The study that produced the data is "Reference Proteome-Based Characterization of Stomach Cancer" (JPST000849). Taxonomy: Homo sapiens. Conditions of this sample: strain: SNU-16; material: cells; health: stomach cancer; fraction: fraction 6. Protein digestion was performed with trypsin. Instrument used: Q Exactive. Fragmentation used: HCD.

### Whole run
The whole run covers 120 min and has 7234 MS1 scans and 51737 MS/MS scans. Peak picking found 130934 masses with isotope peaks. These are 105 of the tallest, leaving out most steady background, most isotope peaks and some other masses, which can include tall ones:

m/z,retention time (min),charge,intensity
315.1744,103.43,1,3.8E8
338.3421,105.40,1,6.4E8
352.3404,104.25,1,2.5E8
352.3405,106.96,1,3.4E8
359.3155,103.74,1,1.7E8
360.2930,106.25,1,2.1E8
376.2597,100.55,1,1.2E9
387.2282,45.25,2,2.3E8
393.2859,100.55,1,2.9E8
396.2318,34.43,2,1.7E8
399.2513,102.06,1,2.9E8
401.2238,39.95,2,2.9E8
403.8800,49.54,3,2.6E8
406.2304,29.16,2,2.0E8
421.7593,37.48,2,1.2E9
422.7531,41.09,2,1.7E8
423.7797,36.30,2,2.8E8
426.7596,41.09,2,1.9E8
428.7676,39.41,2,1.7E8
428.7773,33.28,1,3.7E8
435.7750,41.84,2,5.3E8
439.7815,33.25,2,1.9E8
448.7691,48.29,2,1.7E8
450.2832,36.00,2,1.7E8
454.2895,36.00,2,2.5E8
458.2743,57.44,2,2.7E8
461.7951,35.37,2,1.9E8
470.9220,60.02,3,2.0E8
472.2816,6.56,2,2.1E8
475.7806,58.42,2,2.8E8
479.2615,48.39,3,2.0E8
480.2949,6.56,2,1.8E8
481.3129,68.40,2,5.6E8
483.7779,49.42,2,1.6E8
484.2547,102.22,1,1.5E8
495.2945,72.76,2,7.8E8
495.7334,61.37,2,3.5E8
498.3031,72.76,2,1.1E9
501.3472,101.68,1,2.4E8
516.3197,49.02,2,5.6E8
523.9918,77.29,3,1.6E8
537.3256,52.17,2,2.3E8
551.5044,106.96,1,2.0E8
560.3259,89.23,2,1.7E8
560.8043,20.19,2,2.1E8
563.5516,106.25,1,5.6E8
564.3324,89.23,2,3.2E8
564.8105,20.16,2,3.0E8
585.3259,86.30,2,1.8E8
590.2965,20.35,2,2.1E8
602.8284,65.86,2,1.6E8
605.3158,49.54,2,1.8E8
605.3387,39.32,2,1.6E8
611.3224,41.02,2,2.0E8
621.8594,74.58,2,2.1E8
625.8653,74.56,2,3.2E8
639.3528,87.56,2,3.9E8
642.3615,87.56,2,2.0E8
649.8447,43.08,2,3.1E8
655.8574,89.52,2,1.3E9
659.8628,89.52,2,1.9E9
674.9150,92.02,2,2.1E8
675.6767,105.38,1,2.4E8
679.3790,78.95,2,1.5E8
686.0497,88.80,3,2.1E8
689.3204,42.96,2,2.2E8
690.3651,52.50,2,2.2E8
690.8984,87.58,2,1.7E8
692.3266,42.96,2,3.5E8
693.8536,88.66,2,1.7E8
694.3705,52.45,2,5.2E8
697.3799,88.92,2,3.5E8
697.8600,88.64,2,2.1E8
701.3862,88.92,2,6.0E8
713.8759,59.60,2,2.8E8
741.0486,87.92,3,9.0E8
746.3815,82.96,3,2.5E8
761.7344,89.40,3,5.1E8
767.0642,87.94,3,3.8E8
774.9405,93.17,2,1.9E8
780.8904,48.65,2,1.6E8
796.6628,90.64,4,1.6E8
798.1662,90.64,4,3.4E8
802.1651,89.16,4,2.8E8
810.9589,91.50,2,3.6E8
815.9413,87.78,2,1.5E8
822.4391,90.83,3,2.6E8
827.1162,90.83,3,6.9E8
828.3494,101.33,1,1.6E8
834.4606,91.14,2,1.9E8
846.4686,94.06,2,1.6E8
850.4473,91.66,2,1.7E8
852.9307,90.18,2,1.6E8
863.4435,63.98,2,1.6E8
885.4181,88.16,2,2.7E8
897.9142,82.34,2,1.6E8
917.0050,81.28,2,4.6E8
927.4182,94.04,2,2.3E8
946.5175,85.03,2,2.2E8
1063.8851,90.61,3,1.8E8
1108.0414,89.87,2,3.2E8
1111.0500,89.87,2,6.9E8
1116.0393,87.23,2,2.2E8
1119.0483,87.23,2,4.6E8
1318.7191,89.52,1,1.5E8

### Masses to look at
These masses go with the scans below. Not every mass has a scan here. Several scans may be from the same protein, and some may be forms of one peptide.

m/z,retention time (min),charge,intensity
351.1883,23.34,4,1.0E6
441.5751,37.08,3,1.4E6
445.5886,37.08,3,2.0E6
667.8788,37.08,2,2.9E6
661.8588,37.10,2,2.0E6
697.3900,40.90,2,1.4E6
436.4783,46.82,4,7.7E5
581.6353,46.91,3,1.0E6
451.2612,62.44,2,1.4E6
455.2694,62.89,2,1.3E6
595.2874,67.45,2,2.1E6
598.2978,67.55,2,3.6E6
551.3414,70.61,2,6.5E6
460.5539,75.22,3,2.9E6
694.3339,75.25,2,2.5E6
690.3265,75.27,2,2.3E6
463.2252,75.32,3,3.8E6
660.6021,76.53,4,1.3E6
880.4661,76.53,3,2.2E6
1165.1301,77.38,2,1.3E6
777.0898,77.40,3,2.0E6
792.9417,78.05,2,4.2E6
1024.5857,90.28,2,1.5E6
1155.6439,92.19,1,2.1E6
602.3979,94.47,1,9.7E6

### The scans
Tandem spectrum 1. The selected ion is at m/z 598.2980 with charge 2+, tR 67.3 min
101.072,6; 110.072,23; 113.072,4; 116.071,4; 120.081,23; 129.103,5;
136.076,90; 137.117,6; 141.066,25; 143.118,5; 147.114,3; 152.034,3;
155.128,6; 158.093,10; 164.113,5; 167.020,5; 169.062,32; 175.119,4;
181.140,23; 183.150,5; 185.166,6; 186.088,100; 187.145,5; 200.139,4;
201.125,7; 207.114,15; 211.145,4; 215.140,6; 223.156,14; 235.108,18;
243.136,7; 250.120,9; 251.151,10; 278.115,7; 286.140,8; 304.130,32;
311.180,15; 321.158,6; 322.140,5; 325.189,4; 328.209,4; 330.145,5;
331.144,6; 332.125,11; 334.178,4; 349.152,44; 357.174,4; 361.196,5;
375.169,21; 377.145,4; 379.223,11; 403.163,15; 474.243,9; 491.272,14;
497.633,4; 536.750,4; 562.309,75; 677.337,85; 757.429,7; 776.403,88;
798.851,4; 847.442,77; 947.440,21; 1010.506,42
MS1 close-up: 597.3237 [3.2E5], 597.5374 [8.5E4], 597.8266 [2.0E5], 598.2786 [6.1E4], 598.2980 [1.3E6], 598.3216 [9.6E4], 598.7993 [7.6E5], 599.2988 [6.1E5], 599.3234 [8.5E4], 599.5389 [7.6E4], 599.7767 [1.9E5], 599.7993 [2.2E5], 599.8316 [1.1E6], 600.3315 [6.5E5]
Interpreted peaks: y1 +R[+6.0201] = 181.14 | y2 +F = 328.21 | y3 +Y = 491.27 | y4 +A = 562.31 | y5 +D = 677.34 | y6 +V = 776.40 | y7 +A = 847.44 | y8 +Y = 1010.51 | b2 +AN = 186.09 | b3 +Y = 349.15 | y1-NH3 = 164.11 | y2-NH3 = 311.18 | y3-NH3 = 474.24 | b2-NH3 = 169.06 | b3-H2O = 331.14 | b3-NH3 = 332.13 | b4-NH3 = 403.16 | a2 = 158.09 | a3 = 321.16 | internal-YA-CO = 207.11 | internal-YA = 235.11 | internal-NY-CO = 250.12 | internal-NY = 278.12 | internal-AVD = 286.14 | internal-YAV = 334.18 | imm. F = 120.08 | imm. Y = 136.08
Putative IDs:
- ANYAVDAYFR[+6.0201]: 99%

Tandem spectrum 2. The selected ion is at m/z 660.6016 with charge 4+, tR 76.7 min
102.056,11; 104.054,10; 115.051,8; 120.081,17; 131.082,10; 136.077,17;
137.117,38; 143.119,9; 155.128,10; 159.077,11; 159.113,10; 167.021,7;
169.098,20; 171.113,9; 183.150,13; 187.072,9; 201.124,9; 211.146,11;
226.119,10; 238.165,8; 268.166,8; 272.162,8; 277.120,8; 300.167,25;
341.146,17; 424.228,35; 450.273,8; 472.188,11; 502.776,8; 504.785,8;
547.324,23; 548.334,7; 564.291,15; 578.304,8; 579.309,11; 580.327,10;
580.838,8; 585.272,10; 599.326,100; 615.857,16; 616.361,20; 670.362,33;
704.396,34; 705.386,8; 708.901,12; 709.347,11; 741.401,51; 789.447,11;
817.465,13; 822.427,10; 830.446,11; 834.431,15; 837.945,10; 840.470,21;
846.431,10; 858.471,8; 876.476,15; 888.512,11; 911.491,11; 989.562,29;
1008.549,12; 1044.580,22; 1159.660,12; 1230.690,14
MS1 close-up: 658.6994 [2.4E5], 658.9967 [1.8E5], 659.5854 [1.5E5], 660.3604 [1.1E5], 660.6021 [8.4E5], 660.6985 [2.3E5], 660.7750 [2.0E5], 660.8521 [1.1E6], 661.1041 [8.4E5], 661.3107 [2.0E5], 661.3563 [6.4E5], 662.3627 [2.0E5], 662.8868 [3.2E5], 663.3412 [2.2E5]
Interpreted peaks: y1 +K[+8.0142] = 155.13 | y4 +PGD = 424.23 | y7 +SGK[+8.0142] = 704.40 | y8 +I = 817.47 | y9 +A = 888.51 | y10 +T = 989.56 | y12 +GI = 1159.66 | y12++ = 580.33 | y13 +A = 1230.69 | y13++ = 615.86 | y15++ +SV = 708.90 | y18++ +GGE = 830.45 | b2 +TK[+8.0142] = 238.17 | b5 +PQD = 578.30 | b6 +M = 709.35 | b7 +I = 822.43 | y1-H2O = 137.12 | y5-NH3++ = 272.16 | internal-PQD = 341.15 | internal-PQDM = 472.19 | internal-PQDMI = 585.27 | imm. E = 102.06 | imm. M = 104.05 | y13++ isotope = 616.36
Putative IDs:
- TK[+8.0142]PQDMISAGGESVAGITAISGK[+8.0142]PGDK[+8.0142]: 99%

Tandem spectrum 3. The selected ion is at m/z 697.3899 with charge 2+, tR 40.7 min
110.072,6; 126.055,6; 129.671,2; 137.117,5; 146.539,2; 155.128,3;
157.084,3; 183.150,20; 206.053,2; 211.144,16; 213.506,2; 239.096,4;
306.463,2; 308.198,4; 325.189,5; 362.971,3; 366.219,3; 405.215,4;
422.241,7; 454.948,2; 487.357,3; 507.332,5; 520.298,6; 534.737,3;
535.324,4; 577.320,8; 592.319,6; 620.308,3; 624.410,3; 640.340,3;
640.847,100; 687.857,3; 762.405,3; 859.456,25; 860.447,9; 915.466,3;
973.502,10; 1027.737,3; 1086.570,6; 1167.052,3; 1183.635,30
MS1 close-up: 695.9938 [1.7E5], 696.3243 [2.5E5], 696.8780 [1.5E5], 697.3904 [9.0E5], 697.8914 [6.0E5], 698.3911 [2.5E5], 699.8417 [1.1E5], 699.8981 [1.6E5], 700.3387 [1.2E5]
Interpreted peaks: y1 +K[+8.0142] = 155.13 | y3 +PN = 366.22 | y5 +PG = 520.30 | y6 +G = 577.32 | y8 +GQ = 762.41 | y9 +P = 859.46 | y10 +N = 973.50 | y11 +L = 1086.57 | y12 +P = 1183.64 | y12++ = 592.32 | y13++ +P = 640.85 | b2 +IP = 211.14 | b3 +P = 308.20 | b5 +LN = 535.32 | y1-H2O = 137.12 | a2 = 183.15 | a5 = 507.33 | internal-PLN = 325.19 | internal-PPLN = 422.24
Putative IDs:
- IPPLNPGQGPGPNK[+8.0142]: 99%

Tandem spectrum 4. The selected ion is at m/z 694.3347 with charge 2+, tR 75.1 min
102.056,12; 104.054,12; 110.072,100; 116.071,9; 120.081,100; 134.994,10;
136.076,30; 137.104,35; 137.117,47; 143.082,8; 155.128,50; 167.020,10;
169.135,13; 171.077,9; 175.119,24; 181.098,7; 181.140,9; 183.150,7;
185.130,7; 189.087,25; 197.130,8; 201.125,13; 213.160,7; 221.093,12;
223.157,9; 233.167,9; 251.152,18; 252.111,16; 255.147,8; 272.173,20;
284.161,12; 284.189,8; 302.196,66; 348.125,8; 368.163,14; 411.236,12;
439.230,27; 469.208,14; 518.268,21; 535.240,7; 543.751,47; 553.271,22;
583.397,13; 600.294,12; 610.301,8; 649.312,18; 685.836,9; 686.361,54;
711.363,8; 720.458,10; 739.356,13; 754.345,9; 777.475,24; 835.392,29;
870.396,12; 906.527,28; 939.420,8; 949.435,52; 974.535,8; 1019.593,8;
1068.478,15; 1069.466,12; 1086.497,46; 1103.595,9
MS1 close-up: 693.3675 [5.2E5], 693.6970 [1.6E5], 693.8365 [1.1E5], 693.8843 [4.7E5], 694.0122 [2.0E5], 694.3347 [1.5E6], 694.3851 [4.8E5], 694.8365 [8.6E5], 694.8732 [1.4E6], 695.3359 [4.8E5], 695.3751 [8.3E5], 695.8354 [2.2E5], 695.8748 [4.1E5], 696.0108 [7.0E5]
Interpreted peaks: y1 +K[+8.0142] = 155.13 | y2 +F = 302.20 | y4 +SE = 518.27 | y5 +M = 649.31 | y6 +W = 835.39 | y7 +N = 949.44 | y8 +H = 1086.50 | y8++ = 543.75 | y9++ +L = 600.29 | b2 +ST = 189.09 | b4 +LH = 439.23 | b5 +N = 553.27 | b6 +W = 739.36 | b7 +M = 870.40 | y1-H2O = 137.12 | y8-NH3 = 1069.47 | y8-NH3++ = 535.24 | b2-H2O = 171.08 | b3-H2O = 284.16 | b8-H2O = 939.42 | a4 = 411.24 | a6 = 711.36 | internal-LH-CO = 223.16 | internal-LH = 251.15 | internal-HN = 252.11 | internal-MSE = 348.13 | imm. E = 102.06 | imm. M = 104.05 | imm. H = 110.07 | imm. F = 120.08
Putative IDs:
- STLHNWMSEFK[+8.0142]: 99%

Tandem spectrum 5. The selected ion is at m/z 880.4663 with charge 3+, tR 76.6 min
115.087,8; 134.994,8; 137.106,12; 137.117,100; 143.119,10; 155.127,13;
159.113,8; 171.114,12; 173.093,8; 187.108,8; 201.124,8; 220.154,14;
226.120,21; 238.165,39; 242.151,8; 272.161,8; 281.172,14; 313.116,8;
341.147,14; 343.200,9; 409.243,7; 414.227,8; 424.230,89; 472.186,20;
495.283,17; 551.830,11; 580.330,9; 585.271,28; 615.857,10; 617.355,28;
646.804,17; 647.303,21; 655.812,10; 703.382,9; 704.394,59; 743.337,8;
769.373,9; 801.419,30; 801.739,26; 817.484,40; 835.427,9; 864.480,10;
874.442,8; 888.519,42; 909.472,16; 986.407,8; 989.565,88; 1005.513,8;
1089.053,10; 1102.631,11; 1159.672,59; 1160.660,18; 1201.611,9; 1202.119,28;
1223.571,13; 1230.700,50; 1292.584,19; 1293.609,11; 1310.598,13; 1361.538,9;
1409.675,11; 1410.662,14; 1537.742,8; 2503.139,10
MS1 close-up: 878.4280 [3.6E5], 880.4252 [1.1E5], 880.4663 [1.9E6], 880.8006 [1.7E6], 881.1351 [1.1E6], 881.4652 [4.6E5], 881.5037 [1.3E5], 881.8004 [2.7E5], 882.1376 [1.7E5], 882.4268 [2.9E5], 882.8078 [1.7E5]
The same neutral mass as scan 2, in a different charge state and at about the same time. The peaks in common include scan 2's y7, y8, y9, y10, y12, y12++, y13 and y13++.
Interpreted peaks: y1 +K[+8.0142] = 155.13 | y4 +PGD = 424.23 | y6 +GK[+8.0142] = 617.36 | y7 +S = 704.39 | y8 +I = 817.48 | y8++ = 409.24 | y9 +A = 888.52 | y10 +T = 989.57 | y10++ = 495.28 | y11 +I = 1102.63 | y11++ = 551.83 | y12 +G = 1159.67 | y12++ = 580.33 | y13 +A = 1230.70 | y13++ = 615.86 | y23++ = 1089.05 | y25++ +PQ = 1201.61 | y25+++ = 801.42 | b2 +TK[+8.0142] = 238.17 | b8 = 909.47 | b12 = 1223.57 | b13 +S = 1310.60 | b13++ = 655.81 | b14 +V = 1409.68 | b16 +AG = 1537.74 | b16++ = 769.37 | y1-H2O = 137.12 | y5-NH3++ = 272.16 | b2-H2O = 220.15 | b13-H2O = 1292.58 | b13-NH3 = 1293.61 | b13-H2O++ = 646.80 | b13-NH3++ = 647.30 | internal-VA-CO = 143.12 | internal-SV-CO = 159.11 | internal-VA = 171.11 | internal-TA = 173.09 | internal-SV = 187.11 | internal-IS = 201.12 | internal-PQ = 226.12 | internal-AGI = 242.15 | internal-SGK[+8.0142] = 281.17 | internal-PQD = 341.15 | internal-AGIT = 343.20 | internal-PQDM = 472.19 | internal-PQDMI = 585.27
Putative IDs:
- TK[+8.0142]PQDMISAGGESVAGITAISGK[+8.0142]PGDK[+8.0142]: 99%

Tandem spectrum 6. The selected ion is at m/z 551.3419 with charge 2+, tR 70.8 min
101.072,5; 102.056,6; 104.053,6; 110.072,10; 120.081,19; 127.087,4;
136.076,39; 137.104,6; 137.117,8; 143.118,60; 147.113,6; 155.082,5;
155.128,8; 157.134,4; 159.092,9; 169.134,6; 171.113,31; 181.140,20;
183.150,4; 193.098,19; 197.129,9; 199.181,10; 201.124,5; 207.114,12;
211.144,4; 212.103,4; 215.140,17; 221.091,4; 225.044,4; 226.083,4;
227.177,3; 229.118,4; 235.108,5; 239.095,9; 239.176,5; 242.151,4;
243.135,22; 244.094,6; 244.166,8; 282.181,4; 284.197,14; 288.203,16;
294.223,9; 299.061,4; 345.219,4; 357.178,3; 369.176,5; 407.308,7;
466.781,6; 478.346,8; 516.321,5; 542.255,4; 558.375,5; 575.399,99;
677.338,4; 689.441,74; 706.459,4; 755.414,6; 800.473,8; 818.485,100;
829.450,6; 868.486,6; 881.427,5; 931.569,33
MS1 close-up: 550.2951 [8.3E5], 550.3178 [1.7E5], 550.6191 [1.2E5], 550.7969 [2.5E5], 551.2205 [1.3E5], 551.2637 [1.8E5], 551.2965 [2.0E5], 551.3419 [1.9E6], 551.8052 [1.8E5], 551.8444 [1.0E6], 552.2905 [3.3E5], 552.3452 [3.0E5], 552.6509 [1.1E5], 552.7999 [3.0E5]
Interpreted peaks: y1 +R[+6.0201] = 181.14 | y2 +L = 294.22 | y3 +L = 407.31 | y4 +A = 478.35 | y5 +P = 575.40 | y5++ = 288.20 | y6 +N = 689.44 | y7 +E = 818.49 | y8 +I = 931.57 | b2 +GL = 171.11 | b3 +I = 284.20 | y5-NH3 = 558.38 | y7-H2O = 800.47 | a2 = 143.12 | internal-LI-CO = 199.18 | internal-NP = 212.10 | internal-IE-CO = 215.14 | internal-EN-H2O = 226.08 | internal-LI = 227.18 | internal-IE = 243.14 | internal-EN = 244.09 | internal-PAL = 282.18 | internal-IEN = 357.18 | imm. E = 102.06
Putative IDs:
- GLIENPALLR[+6.0201]: 99%

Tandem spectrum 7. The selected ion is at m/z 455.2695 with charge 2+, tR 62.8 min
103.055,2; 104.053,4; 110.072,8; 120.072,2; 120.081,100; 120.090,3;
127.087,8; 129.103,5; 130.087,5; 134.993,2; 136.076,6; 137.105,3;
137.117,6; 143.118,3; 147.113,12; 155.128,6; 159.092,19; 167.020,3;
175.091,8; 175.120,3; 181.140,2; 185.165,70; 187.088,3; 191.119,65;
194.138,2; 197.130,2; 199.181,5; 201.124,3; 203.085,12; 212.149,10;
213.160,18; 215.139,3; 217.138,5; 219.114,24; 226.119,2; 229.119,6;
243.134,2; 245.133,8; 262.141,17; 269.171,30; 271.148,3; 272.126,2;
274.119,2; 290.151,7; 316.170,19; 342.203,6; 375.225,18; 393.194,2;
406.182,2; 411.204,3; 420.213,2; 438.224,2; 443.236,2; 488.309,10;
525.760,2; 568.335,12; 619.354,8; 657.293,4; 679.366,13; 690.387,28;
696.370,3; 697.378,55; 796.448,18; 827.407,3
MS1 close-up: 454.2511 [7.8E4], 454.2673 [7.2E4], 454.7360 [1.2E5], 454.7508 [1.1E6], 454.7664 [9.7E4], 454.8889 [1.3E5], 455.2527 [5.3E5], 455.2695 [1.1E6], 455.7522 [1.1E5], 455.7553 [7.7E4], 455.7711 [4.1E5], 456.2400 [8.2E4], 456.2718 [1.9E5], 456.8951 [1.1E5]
Interpreted peaks: y1 +K[+8.0142] = 155.13 | y2 +G = 212.15 | y3 +G = 269.17 | y5 +LW = 568.34 | y6 +E = 697.38 | y7 +V = 796.45 | b2 +LV = 213.16 | b3 +E = 342.20 | y1-H2O = 137.12 | y2-H2O = 194.14 | y4-NH3 = 438.22 | y6-H2O = 679.37 | a2 = 185.17 | imm. W = 159.09
Putative IDs:
- LVELWGGK[+8.0142]: 99%

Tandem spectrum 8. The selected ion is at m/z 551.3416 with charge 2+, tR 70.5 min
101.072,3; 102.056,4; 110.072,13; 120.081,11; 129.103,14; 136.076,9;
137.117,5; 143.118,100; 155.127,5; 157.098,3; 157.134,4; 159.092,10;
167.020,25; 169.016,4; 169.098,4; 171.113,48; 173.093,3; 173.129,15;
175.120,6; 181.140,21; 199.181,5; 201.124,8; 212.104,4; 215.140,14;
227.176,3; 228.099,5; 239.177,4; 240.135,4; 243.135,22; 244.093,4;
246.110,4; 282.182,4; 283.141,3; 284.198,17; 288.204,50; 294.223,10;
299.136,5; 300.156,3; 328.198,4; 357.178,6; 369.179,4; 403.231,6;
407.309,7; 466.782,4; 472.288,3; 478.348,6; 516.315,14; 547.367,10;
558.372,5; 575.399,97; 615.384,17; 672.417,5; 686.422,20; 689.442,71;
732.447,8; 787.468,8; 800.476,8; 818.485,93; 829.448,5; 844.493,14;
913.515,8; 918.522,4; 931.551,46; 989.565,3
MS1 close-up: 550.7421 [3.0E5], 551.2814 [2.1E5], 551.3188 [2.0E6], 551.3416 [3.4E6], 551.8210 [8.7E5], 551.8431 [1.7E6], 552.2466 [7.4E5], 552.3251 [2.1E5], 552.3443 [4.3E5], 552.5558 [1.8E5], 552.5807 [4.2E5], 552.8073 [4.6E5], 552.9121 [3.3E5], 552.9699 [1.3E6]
Same precursor as scan 6 and at about the same time. The peaks in common include that scan's y1, y2, y3, y4, y5, y5++, y6 and y7.
Interpreted peaks: y1 +R[+6.0201] = 181.14 | y2 +L = 294.22 | y3 +L = 407.31 | y4 +A = 478.35 | y5 +P = 575.40 | y5++ = 288.20 | y6 +N = 689.44 | y7 +E = 818.49 | b2 +GL = 171.11 | b3 +I = 284.20 | y5-NH3 = 558.37 | y6-NH3 = 672.42 | y7-H2O = 800.48 | a2 = 143.12 | internal-PA = 169.10 | internal-LI-CO = 199.18 | internal-NP = 212.10 | internal-IE-CO = 215.14 | internal-LI = 227.18 | internal-IE = 243.14 | internal-EN = 244.09 | internal-PAL = 282.18 | internal-NPA = 283.14 | internal-IEN = 357.18 | imm. E = 102.06
Putative IDs:
- GLIENPALLR[+6.0201]: 99%

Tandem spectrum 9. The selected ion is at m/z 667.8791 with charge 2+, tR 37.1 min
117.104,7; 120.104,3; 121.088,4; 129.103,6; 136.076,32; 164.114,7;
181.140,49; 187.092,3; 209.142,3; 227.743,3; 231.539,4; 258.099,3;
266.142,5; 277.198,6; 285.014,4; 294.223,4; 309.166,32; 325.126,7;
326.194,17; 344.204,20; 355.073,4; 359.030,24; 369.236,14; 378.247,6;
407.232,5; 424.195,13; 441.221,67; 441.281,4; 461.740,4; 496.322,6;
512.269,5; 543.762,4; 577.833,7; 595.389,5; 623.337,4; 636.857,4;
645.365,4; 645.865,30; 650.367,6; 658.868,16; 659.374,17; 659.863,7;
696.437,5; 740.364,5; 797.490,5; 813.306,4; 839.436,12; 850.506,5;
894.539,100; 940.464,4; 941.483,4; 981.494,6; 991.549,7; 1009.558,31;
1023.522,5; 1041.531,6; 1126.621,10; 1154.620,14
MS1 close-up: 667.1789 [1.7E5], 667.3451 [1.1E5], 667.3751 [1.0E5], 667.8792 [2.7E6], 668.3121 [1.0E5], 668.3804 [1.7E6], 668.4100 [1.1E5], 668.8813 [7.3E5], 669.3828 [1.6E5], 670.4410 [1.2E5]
Interpreted peaks: y1 +R[+6.0201] = 181.14 | y2 +L = 294.22 | y4 +TT = 496.32 | y5 +V = 595.39 | y6 +T = 696.44 | y7 +T = 797.49 | y8 +P = 894.54 | y9 +D = 1009.56 | b2 +YR[+6.0201] = 326.19 | b3 +D = 441.22 | b6 +PTT = 740.36 | b7 +V = 839.44 | b9 +TT = 1041.53 | b10 +L = 1154.62 | y1-NH3 = 164.11 | y2-NH3 = 277.20 | y3-NH3 = 378.25 | y9-H2O = 991.55 | y10-NH3++ = 577.83 | b2-NH3 = 309.17 | b3-NH3 = 424.20 | b8-H2O++ = 461.74 | b9-H2O = 1023.52 | b9-H2O++ = 512.27 | a10 = 1126.62 | precursor-H2O++ = 658.87 | precursor-NH3++ = 659.37 | imm. Y = 136.08
Putative IDs:
- YR[+6.0201]DPTTVTTLR[+6.0201]: 99%

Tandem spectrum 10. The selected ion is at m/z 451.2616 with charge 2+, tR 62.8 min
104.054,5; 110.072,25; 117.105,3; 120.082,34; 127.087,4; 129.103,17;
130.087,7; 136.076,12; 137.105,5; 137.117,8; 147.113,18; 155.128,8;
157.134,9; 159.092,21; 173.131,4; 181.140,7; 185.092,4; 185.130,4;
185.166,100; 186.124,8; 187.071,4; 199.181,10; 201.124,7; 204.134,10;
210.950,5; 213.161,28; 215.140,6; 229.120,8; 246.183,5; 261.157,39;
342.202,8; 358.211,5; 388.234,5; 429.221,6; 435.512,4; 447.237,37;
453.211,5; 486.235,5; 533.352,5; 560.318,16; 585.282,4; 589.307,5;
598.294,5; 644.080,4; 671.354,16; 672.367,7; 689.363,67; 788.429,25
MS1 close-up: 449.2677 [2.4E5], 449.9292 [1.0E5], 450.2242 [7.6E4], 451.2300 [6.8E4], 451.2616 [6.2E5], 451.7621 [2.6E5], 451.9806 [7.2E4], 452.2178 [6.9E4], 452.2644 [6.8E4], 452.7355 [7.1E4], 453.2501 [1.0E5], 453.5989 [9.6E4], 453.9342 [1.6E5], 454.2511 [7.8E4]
Compared with scan 7, this peptide measures about 8.02 Da lighter. Shared peaks include that scan's b2 and b3. Moved by the same mass: that scan's y1 to 147.11, y2 to 204.13, y3 to 261.16, y5 to 560.32, y6 to 689.36.
Interpreted peaks: y1 +K = 147.11 | y2 +G = 204.13 | y3 +G = 261.16 | y4 +W = 447.24 | y5 +L = 560.32 | y6 +E = 689.36 | y7 +V = 788.43 | b2 +LV = 213.16 | b3 +E = 342.20 | y1-H2O = 129.10 | y1-NH3 = 130.09 | y2-H2O = 186.12 | y4-H2O = 429.22 | y6-H2O = 671.35 | a2 = 185.17 | internal-VE-CO = 201.12 | internal-VE = 229.12 | internal-ELWG = 486.24 | imm. W = 159.09
Putative IDs:
- LVELWGGK: 99%

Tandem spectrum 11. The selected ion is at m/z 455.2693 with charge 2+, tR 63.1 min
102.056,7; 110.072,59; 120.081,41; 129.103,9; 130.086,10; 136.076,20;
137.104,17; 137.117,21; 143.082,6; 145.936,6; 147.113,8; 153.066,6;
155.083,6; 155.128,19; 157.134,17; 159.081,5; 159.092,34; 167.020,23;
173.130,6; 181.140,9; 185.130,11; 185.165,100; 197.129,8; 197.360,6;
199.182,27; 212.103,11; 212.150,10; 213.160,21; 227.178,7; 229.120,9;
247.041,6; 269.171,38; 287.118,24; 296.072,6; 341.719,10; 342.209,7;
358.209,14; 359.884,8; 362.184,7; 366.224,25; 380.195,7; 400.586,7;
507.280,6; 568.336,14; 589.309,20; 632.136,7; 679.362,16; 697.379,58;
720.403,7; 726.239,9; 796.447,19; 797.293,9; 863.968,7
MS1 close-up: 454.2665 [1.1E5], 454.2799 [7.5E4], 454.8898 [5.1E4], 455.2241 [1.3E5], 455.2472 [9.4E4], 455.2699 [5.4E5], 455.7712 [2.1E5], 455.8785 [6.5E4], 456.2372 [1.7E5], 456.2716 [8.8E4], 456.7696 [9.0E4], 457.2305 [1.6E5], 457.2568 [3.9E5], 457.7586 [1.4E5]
The same precursor as scan 7 and at about the same time. Recurring here: that scan's b2, y1, y2, y3, y5, y6 and y7.
Interpreted peaks: y1 +K[+8.0142] = 155.13 | y2 +G = 212.15 | y3 +G = 269.17 | y5 +LW = 568.34 | y6 +E = 697.38 | y7 +V = 796.45 | b2 +LV = 213.16 | y1-H2O = 137.12 | y6-H2O = 679.36 | a2 = 185.17 | imm. E = 102.06 | imm. W = 159.09
Putative IDs:
- LVELWGGK[+8.0142]: 99%

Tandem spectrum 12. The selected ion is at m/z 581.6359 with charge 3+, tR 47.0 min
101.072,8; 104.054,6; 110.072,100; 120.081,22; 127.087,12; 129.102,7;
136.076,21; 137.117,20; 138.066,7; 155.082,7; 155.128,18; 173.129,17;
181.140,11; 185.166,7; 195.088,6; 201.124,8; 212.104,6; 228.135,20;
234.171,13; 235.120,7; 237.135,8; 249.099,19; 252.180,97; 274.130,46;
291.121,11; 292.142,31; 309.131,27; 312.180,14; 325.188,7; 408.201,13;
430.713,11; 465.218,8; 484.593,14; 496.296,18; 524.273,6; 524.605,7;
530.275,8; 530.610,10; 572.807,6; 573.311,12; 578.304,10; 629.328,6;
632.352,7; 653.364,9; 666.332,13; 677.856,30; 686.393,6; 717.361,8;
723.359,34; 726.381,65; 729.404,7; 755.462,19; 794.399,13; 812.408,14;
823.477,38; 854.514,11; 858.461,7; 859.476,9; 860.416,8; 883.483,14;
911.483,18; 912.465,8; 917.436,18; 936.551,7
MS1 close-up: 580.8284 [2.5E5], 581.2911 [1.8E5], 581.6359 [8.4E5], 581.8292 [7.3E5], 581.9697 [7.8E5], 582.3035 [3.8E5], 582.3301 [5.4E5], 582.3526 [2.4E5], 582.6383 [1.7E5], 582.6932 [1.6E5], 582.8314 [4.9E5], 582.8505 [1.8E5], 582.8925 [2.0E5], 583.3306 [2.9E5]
Interpreted peaks: y1 +R[+6.0201] = 181.14 | y2 +M = 312.18 | y5 +PQE = 666.33 | y6 +G = 723.36 | y7 +H = 860.42 | y7++ = 430.71 | y8 +G = 917.44 | y12++ = 629.33 | y13++ +P = 677.86 | y14++ +P = 726.38 | y14+++ = 484.59 | b2 +GP = 155.08 | b3 +H = 292.14 | b10 = 883.48 | b3-H2O = 274.13 | b12-H2O++ = 530.28 | a2 = 127.09 | internal-GH = 195.09 | internal-PGG = 212.10 | internal-GGL = 228.14 | internal-PH = 235.12 | internal-PGGL = 325.19 | imm. Q = 101.07 | imm. M = 104.05 | imm. H = 110.07
Putative IDs:
- GPHPPGGLLGHGPQEMR[+6.0201]: 99%

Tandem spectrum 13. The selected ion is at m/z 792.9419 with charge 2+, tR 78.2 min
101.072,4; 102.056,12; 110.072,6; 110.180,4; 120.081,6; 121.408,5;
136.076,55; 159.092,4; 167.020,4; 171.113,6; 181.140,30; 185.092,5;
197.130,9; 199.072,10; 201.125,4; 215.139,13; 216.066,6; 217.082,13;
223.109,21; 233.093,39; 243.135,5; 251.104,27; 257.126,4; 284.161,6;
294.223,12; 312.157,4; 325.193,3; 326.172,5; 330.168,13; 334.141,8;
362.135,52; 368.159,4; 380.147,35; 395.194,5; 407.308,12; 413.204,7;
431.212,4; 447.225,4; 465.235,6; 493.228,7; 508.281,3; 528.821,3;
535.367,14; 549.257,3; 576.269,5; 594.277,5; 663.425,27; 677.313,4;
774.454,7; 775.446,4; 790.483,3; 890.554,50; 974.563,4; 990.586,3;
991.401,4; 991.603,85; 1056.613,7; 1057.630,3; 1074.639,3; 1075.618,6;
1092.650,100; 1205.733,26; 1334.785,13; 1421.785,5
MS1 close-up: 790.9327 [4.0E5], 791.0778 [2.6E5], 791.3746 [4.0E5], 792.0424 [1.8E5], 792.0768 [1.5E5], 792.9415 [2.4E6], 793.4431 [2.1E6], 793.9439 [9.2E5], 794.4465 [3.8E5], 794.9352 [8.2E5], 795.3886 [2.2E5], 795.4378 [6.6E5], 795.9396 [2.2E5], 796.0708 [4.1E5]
Interpreted peaks: y1 +R[+6.0201] = 181.14 | y2 +I = 294.22 | y3 +L = 407.31 | y4 +Q = 535.37 | y5 +Q = 663.43 | y7 +VQ = 890.55 | y8 +T = 991.60 | y9 +T = 1092.65 | y10 +L = 1205.73 | y11 +E = 1334.79 | b2 +YS = 251.10 | b3 +E = 380.15 | b4 +L = 493.23 | b5 +T = 594.28 | y6-NH3 = 774.45 | y8-NH3 = 974.56 | y9-H2O = 1074.64 | y9-NH3 = 1075.62 | b2-H2O = 233.09 | b3-H2O = 362.14 | b5-H2O = 576.27 | b6-H2O = 677.31 | a2 = 223.11 | a4 = 465.24 | internal-LT-H2O = 197.13 | internal-SE-H2O = 199.07 | internal-TV = 201.13 | internal-LT = 215.14 | internal-SE = 217.08 | internal-EL = 243.14 | internal-QQ = 257.13 | internal-SEL-H2O = 312.16 | internal-SEL = 330.17 | internal-SELT = 431.21 | imm. Q = 101.07 | imm. E = 102.06 | imm. Y = 136.08
Putative IDs:
- YSELTTVQQQLIR[+6.0201]: 99%

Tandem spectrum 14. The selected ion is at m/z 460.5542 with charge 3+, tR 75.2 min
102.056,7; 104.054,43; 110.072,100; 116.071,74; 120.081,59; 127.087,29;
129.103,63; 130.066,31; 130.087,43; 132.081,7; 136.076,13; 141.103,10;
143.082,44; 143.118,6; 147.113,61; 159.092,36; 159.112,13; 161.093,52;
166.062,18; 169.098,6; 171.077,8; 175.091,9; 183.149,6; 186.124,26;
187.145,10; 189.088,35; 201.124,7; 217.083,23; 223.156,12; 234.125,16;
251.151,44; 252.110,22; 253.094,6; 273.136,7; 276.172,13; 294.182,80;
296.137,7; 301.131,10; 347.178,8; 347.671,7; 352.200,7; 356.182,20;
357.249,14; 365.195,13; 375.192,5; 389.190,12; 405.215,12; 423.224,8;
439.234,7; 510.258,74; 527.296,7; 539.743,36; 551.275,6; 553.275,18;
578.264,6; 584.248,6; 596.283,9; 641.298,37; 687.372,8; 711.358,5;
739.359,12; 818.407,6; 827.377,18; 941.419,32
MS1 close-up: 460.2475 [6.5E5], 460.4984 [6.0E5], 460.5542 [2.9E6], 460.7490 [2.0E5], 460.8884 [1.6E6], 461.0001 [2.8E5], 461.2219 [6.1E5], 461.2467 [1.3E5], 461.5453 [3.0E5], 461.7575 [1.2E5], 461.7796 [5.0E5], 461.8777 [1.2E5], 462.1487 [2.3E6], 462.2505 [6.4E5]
Compared with scan 4, this peptide measures about 8.01 Da lighter. Recurring here: scan 4's b2, b4, b5 and b6. Shifted by that mass: that scan's y1 to 147.11, y2 to 294.18, y4 to 510.26, y5 to 641.30, y6 to 827.38.
Interpreted peaks: y1 +K = 147.11 | y2 +F = 294.18 | y3 +E = 423.22 | y4 +S = 510.26 | y5 +M = 641.30 | y6 +W = 827.38 | y7 +N = 941.42 | y8++ +H = 539.74 | y9++ +L = 596.28 | b2 +ST = 189.09 | b4 +LH = 439.23 | b5 +N = 553.28 | b6 +W = 739.36 | y1-H2O = 129.10 | y1-NH3 = 130.09 | y2-H2O = 276.17 | y3-H2O = 405.22 | b2-H2O = 171.08 | a2 = 161.09 | a6 = 711.36 | internal-SE = 217.08 | internal-LH-CO = 223.16 | internal-LH = 251.15 | internal-HN = 252.11 | internal-NW-CO = 273.14 | internal-NW = 301.13 | internal-TLH = 352.20 | internal-LHN = 365.20 | internal-LHNW = 551.28 | imm. E = 102.06 | imm. M = 104.05 | imm. H = 110.07 | imm. F = 120.08 | imm. W = 159.09
Putative IDs:
- STLHNWMSEFK: 99%

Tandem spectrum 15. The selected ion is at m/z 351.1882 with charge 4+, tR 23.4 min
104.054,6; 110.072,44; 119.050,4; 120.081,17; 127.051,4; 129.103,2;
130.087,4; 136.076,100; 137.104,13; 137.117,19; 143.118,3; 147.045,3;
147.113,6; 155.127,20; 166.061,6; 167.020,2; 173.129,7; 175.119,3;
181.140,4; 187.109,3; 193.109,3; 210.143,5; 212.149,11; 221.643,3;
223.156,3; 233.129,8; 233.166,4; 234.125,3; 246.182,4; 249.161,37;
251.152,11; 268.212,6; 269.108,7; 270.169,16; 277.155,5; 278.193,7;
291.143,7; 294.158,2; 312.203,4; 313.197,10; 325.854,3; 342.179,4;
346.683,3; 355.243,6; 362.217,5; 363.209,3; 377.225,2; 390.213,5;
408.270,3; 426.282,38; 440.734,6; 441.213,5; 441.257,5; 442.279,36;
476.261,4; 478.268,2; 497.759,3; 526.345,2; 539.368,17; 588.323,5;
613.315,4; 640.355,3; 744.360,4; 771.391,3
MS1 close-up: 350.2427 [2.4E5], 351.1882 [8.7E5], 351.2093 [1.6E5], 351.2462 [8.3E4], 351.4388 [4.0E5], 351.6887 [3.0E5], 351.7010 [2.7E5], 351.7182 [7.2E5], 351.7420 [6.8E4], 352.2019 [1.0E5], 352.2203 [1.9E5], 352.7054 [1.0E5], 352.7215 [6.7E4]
Interpreted peaks: y1 +K[+8.0142] = 155.13 | y2 +G = 212.15 | y3 +T = 313.20 | y4 +Y = 476.26 | y5 +H = 613.32 | y6 +M = 744.36 | y7++ +H = 441.21 | y8++ +L = 497.76 | y1-H2O = 137.12 | precursor-H2O++++ = 346.68 | imm. M = 104.05 | imm. H = 110.07 | imm. Y = 136.08
Putative IDs:
- K[+8.0142]GDVLHMHYTGK[+8.0142]: 90%

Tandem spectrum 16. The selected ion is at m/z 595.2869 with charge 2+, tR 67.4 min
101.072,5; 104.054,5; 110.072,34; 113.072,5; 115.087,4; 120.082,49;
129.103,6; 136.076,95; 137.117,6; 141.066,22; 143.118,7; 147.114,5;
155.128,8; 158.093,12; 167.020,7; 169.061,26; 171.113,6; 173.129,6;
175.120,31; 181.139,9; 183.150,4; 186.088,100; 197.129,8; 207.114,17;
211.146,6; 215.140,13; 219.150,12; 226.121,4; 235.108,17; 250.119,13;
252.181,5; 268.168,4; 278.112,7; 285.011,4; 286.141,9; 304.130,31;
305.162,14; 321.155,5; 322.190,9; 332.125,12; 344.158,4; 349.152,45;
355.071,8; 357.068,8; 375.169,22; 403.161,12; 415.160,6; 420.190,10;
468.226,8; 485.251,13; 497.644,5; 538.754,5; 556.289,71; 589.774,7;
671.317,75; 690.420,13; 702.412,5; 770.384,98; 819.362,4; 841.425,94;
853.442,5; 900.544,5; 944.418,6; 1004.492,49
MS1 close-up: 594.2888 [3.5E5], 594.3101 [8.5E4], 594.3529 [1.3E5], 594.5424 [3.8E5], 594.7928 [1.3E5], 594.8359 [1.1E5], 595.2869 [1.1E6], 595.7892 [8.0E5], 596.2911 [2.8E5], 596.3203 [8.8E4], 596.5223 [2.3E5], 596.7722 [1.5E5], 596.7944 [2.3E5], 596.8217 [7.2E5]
Relative to scan 1, the neutral mass is about 6.02 Da lighter. Recurring here: scan 1's b2 and b3. Moved by the same mass: that scan's y1 to 175.12, y2 to 322.19, y3 to 485.25, y4 to 556.29, y5 to 671.32.
Interpreted peaks: y1 +R = 175.12 | y2 +F = 322.19 | y3 +Y = 485.25 | y4 +A = 556.29 | y5 +D = 671.32 | y6 +V = 770.38 | y7 +A = 841.43 | y8 +Y = 1004.49 | b2 +AN = 186.09 | b3 +Y = 349.15 | b4 +A = 420.19 | y2-NH3 = 305.16 | y3-NH3 = 468.23 | b2-NH3 = 169.06 | b3-NH3 = 332.13 | b4-NH3 = 403.16 | a2 = 158.09 | a3 = 321.16 | internal-AV-CO = 143.12 | internal-AV = 171.11 | internal-YA-CO = 207.11 | internal-YA = 235.11 | internal-NY-CO = 250.12 | internal-NY = 278.11 | internal-AVD = 286.14 | imm. F = 120.08 | imm. Y = 136.08
Putative IDs:
- ANYAVDAYFR: 99%

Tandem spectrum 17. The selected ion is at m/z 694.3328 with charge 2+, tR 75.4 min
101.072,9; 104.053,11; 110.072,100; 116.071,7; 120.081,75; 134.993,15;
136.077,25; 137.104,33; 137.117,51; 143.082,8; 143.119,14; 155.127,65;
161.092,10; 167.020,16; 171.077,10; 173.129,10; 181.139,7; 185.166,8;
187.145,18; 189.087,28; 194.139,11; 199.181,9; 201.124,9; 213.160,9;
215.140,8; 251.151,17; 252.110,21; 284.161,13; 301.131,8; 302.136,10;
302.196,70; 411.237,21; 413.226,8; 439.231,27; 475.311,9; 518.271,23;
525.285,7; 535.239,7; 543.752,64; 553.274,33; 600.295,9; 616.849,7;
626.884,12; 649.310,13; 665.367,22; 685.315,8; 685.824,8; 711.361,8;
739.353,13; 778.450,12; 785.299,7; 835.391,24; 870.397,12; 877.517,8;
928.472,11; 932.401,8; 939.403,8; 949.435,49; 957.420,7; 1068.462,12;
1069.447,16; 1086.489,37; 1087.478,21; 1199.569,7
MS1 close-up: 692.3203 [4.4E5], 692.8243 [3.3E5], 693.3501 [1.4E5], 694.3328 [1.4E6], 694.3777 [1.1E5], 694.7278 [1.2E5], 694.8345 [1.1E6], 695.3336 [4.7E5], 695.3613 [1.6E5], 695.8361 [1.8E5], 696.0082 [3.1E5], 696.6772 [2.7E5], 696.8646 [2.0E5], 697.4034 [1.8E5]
Same precursor as scan 4 and at about the same time. The peaks in common include that scan's y1, y2, y4, y5, y6, y7, y8++ and y9++.
Interpreted peaks: y1 +K[+8.0142] = 155.13 | y2 +F = 302.20 | y4 +SE = 518.27 | y5 +M = 649.31 | y6 +W = 835.39 | y7 +N = 949.44 | y8++ +H = 543.75 | y9 +L = 1199.57 | y9++ = 600.30 | b2 +ST = 189.09 | b4 +LH = 439.23 | b5 +N = 553.27 | b6 +W = 739.35 | b7 +M = 870.40 | b8 +S = 957.42 | y1-H2O = 137.12 | y3-H2O = 413.23 | y7-NH3 = 932.40 | y8-NH3++ = 535.24 | b2-H2O = 171.08 | b3-H2O = 284.16 | b9-H2O = 1068.46 | b9-NH3 = 1069.45 | a2 = 161.09 | a4 = 411.24 | a6 = 711.36 | precursor-NH3++ = 685.82 | internal-TL-CO = 187.15 | internal-TL = 215.14 | internal-LH = 251.15 | internal-HN = 252.11 | internal-NW = 301.13 | imm. M = 104.05 | imm. H = 110.07 | imm. F = 120.08
Putative IDs:
- STLHNWMSEFK[+8.0142]: 99%

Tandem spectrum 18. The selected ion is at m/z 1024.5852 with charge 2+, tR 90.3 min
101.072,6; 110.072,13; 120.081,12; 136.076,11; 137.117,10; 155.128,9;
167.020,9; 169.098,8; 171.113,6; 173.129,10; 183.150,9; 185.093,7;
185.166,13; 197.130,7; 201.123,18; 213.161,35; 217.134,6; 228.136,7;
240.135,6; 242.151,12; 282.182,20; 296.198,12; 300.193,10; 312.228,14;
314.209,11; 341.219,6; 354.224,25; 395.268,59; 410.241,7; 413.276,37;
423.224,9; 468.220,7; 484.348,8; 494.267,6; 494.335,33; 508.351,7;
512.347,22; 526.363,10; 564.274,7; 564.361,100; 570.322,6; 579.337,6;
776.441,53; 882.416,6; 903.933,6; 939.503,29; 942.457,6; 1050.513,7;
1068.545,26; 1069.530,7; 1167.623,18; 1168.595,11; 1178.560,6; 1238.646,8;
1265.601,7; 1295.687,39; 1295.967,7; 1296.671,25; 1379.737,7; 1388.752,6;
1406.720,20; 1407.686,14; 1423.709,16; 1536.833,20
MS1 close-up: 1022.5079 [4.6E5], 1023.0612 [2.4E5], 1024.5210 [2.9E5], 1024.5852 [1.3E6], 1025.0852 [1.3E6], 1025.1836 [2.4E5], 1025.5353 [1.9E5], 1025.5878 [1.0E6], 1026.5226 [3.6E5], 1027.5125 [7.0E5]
Interpreted peaks: y1 +K[+8.0142] = 155.13 | y3 +AQ = 354.22 | y5 +PI = 564.36 | y7 +PD = 776.44 | y8 +Y = 939.50 | y9 +E = 1068.55 | y10 +V = 1167.62 | y11 +A = 1238.65 | y12 +G = 1295.69 | y14 +IQ = 1536.83 | b2 +VL = 213.16 | b3 +V = 312.23 | b4 +T = 413.28 | b5 +V = 512.35 | y1-H2O = 137.12 | y13-NH3 = 1406.72 | b4-H2O = 395.27 | b5-H2O = 494.34 | a2 = 185.17 | a5 = 484.35 | internal-AV = 171.11 | internal-VT-CO = 173.13 | internal-VT = 201.12 | internal-GAV = 228.14 | internal-IQ = 242.15 | internal-PIA = 282.18 | internal-LVT-H2O = 296.20 | internal-VTV = 300.19 | internal-LVT = 314.21 | internal-VIQ = 341.22 | internal-PIAQ = 410.24 | internal-PDPI = 423.22 | imm. Q = 101.07 | imm. Y = 136.08
Putative IDs:
- VLVTVIQGAVEYPDPIAQK[+8.0142]: 99%

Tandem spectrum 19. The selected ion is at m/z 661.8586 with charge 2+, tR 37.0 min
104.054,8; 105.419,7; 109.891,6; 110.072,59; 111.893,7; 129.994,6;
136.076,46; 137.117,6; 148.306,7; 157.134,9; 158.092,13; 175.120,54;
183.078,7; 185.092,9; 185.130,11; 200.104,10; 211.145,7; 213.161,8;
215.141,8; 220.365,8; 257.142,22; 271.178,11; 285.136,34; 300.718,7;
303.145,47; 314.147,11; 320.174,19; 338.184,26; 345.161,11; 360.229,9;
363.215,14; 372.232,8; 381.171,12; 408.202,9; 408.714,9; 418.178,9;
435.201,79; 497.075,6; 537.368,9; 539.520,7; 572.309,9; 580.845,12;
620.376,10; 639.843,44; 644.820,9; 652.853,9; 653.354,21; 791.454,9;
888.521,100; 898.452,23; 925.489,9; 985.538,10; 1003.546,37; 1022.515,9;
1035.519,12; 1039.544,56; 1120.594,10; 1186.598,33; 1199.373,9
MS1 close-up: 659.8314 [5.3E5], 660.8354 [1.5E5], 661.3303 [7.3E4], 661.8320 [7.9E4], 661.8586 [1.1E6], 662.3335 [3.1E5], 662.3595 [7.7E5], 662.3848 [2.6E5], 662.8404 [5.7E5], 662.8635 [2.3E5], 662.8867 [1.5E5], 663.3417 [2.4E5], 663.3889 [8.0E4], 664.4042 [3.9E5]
Interpreted peaks: y1 +R = 175.12 | y8 = 888.52 | y9 +D = 1003.55 | b2 +YR = 320.17 | b3 +D = 435.20 | b9 = 1035.52 | y1-NH3 = 158.09 | y2-NH3 = 271.18 | y9-H2O = 985.54 | b2-NH3 = 303.15 | b3-NH3 = 418.18 | b7-H2O++ = 408.20 | precursor-H2O++ = 652.85 | precursor-NH3++ = 653.35 | internal-TL = 215.14 | imm. Y = 136.08
Putative IDs:
- YRDPTTVTTLR: 99%

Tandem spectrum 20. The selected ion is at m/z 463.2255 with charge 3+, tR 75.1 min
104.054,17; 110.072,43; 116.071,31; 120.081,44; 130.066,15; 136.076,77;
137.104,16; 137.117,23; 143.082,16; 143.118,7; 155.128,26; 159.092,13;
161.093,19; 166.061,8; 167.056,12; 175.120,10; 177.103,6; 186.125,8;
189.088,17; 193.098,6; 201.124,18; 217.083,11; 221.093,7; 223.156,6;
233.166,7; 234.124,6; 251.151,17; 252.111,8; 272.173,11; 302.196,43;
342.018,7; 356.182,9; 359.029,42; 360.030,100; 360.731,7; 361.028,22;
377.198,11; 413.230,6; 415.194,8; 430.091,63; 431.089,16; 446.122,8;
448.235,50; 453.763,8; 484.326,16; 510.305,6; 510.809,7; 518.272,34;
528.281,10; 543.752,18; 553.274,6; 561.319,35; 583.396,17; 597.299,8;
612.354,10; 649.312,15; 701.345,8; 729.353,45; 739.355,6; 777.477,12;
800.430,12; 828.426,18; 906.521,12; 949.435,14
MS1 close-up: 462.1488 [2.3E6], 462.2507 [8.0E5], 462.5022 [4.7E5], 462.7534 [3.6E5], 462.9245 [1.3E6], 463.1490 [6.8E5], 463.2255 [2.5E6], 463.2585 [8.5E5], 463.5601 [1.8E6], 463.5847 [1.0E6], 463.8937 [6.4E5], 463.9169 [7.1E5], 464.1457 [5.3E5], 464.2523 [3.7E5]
Same neutral mass as scan 4, in a different charge state and at about the same time. Shared peaks include that scan's b5, b6, y1, y2, y4, y5, y7 and y8++.
Interpreted peaks: y1 +K[+8.0142] = 155.13 | y2 +F = 302.20 | y4 +SE = 518.27 | y5 +M = 649.31 | y7 +NW = 949.44 | y8++ +H = 543.75 | b2 +ST = 189.09 | b5 +LHN = 553.27 | b6 +W = 739.36 | y1-H2O = 137.12 | y3-H2O = 413.23 | a2 = 161.09 | imm. M = 104.05 | imm. H = 110.07 | imm. F = 120.08 | imm. W = 159.09
Putative IDs:
- STLHNWMSEFK[+8.0142]: 99%

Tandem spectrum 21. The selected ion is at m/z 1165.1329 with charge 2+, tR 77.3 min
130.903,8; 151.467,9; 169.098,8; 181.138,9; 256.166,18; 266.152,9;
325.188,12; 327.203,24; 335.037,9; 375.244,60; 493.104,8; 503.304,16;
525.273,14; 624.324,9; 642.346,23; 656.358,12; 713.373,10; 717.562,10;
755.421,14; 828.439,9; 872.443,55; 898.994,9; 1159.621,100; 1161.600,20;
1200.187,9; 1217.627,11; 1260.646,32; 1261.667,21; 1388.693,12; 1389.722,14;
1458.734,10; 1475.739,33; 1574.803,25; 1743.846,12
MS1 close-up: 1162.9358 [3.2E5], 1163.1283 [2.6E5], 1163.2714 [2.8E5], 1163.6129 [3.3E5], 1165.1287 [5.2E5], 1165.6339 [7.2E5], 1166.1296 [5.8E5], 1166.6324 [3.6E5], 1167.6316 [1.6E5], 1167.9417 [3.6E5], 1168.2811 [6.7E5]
Interpreted peaks: y1 +R[+6.0201] = 181.14 | y3 +PP = 375.24 | y5 +GA = 503.30 | y12 = 1159.62 | y13 +T = 1260.65 | y15 +SQ = 1475.74 | y16 +V = 1574.80 | b3 +LAA = 256.17 | b4 +A = 327.20 | b7 +ISE = 656.36 | b8 +V = 755.42 | y15-NH3 = 1458.73 | y17-H2O++ = 828.44 | internal-PA = 169.10
Putative IDs:
- LAAAISEVVSQTPASTTQAGAPPR[+6.0201]: 90%

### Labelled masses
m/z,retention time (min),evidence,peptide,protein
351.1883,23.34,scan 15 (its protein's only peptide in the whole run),K[+8.0142]GDVLHMHYTGK[+8.0142],FKBP2 (rests on one peptide)
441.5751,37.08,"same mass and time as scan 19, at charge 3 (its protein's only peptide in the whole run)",YRDPTTVTTLR,PPP2R2A (rests on one peptide)
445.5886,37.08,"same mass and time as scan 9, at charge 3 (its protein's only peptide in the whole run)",YR[+6.0201]DPTTVTTLR[+6.0201],PPP2R2A (rests on one peptide)
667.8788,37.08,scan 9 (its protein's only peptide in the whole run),YR[+6.0201]DPTTVTTLR[+6.0201],PPP2R2A (rests on one peptide)
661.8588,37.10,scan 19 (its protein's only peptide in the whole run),YRDPTTVTTLR,PPP2R2A (rests on one peptide)
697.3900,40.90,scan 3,IPPLNPGQGPGPNK[+8.0142],WDR33
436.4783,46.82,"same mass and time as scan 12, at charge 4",GPHPPGGLLGHGPQEMR[+6.0201],WDR33
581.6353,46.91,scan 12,GPHPPGGLLGHGPQEMR[+6.0201],WDR33
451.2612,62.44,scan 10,LVELWGGK,XPOT
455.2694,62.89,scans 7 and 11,LVELWGGK[+8.0142],XPOT
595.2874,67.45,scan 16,ANYAVDAYFR,SMARCA5 (or a close relative)
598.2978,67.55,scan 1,ANYAVDAYFR[+6.0201],SMARCA5 (or a close relative)
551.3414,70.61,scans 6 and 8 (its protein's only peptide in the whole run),GLIENPALLR[+6.0201],NDUFB4 (rests on one peptide)
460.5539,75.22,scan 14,STLHNWMSEFK,SMARCA5
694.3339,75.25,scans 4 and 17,STLHNWMSEFK[+8.0142],SMARCA5
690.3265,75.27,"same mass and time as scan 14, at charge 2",STLHNWMSEFK,SMARCA5
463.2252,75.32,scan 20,STLHNWMSEFK[+8.0142],SMARCA5
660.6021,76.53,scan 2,TK[+8.0142]PQDMISAGGESVAGITAISGK[+8.0142]PGDK[+8.0142],CAST
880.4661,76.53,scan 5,TK[+8.0142]PQDMISAGGESVAGITAISGK[+8.0142]PGDK[+8.0142],CAST
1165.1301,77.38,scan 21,LAAAISEVVSQTPASTTQAGAPPR[+6.0201],CAST
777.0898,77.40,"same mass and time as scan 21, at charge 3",LAAAISEVVSQTPASTTQAGAPPR[+6.0201],CAST
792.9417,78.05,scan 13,YSELTTVQQQLIR[+6.0201],XPOT
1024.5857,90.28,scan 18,VLVTVIQGAVEYPDPIAQK[+8.0142],XPOT
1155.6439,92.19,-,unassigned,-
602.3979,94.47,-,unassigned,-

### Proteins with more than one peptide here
- Scans 1, 4, 14, 16, 17 and 20: 2 peptides of SWI/SNF-related matrix-associated actin-dependent regulator of chromatin subfamily A member 5 (SMARCA5, O60264). These scans cover residues 239-249 and 740-749 of its 1052 residues. 1 of the peptides could also come from a close relative.
- Scans 2, 5 and 21: 2 peptides of Calpastatin (CAST, P20810). These scans cover residues 101-127 and 535-558 of its 708 residues.
- Scans 3 and 12: 2 peptides of pre-mRNA 3' end processing protein WDR33 (WDR33, Q9C0J8). These scans cover residues 812-828 and 943-956 of its 1336 residues.
- Scans 7, 10, 11, 13 and 18: 3 peptides of Exportin-T (XPOT, O43592). These scans cover residues 68-80, 825-843 and 852-859 of its 962 residues.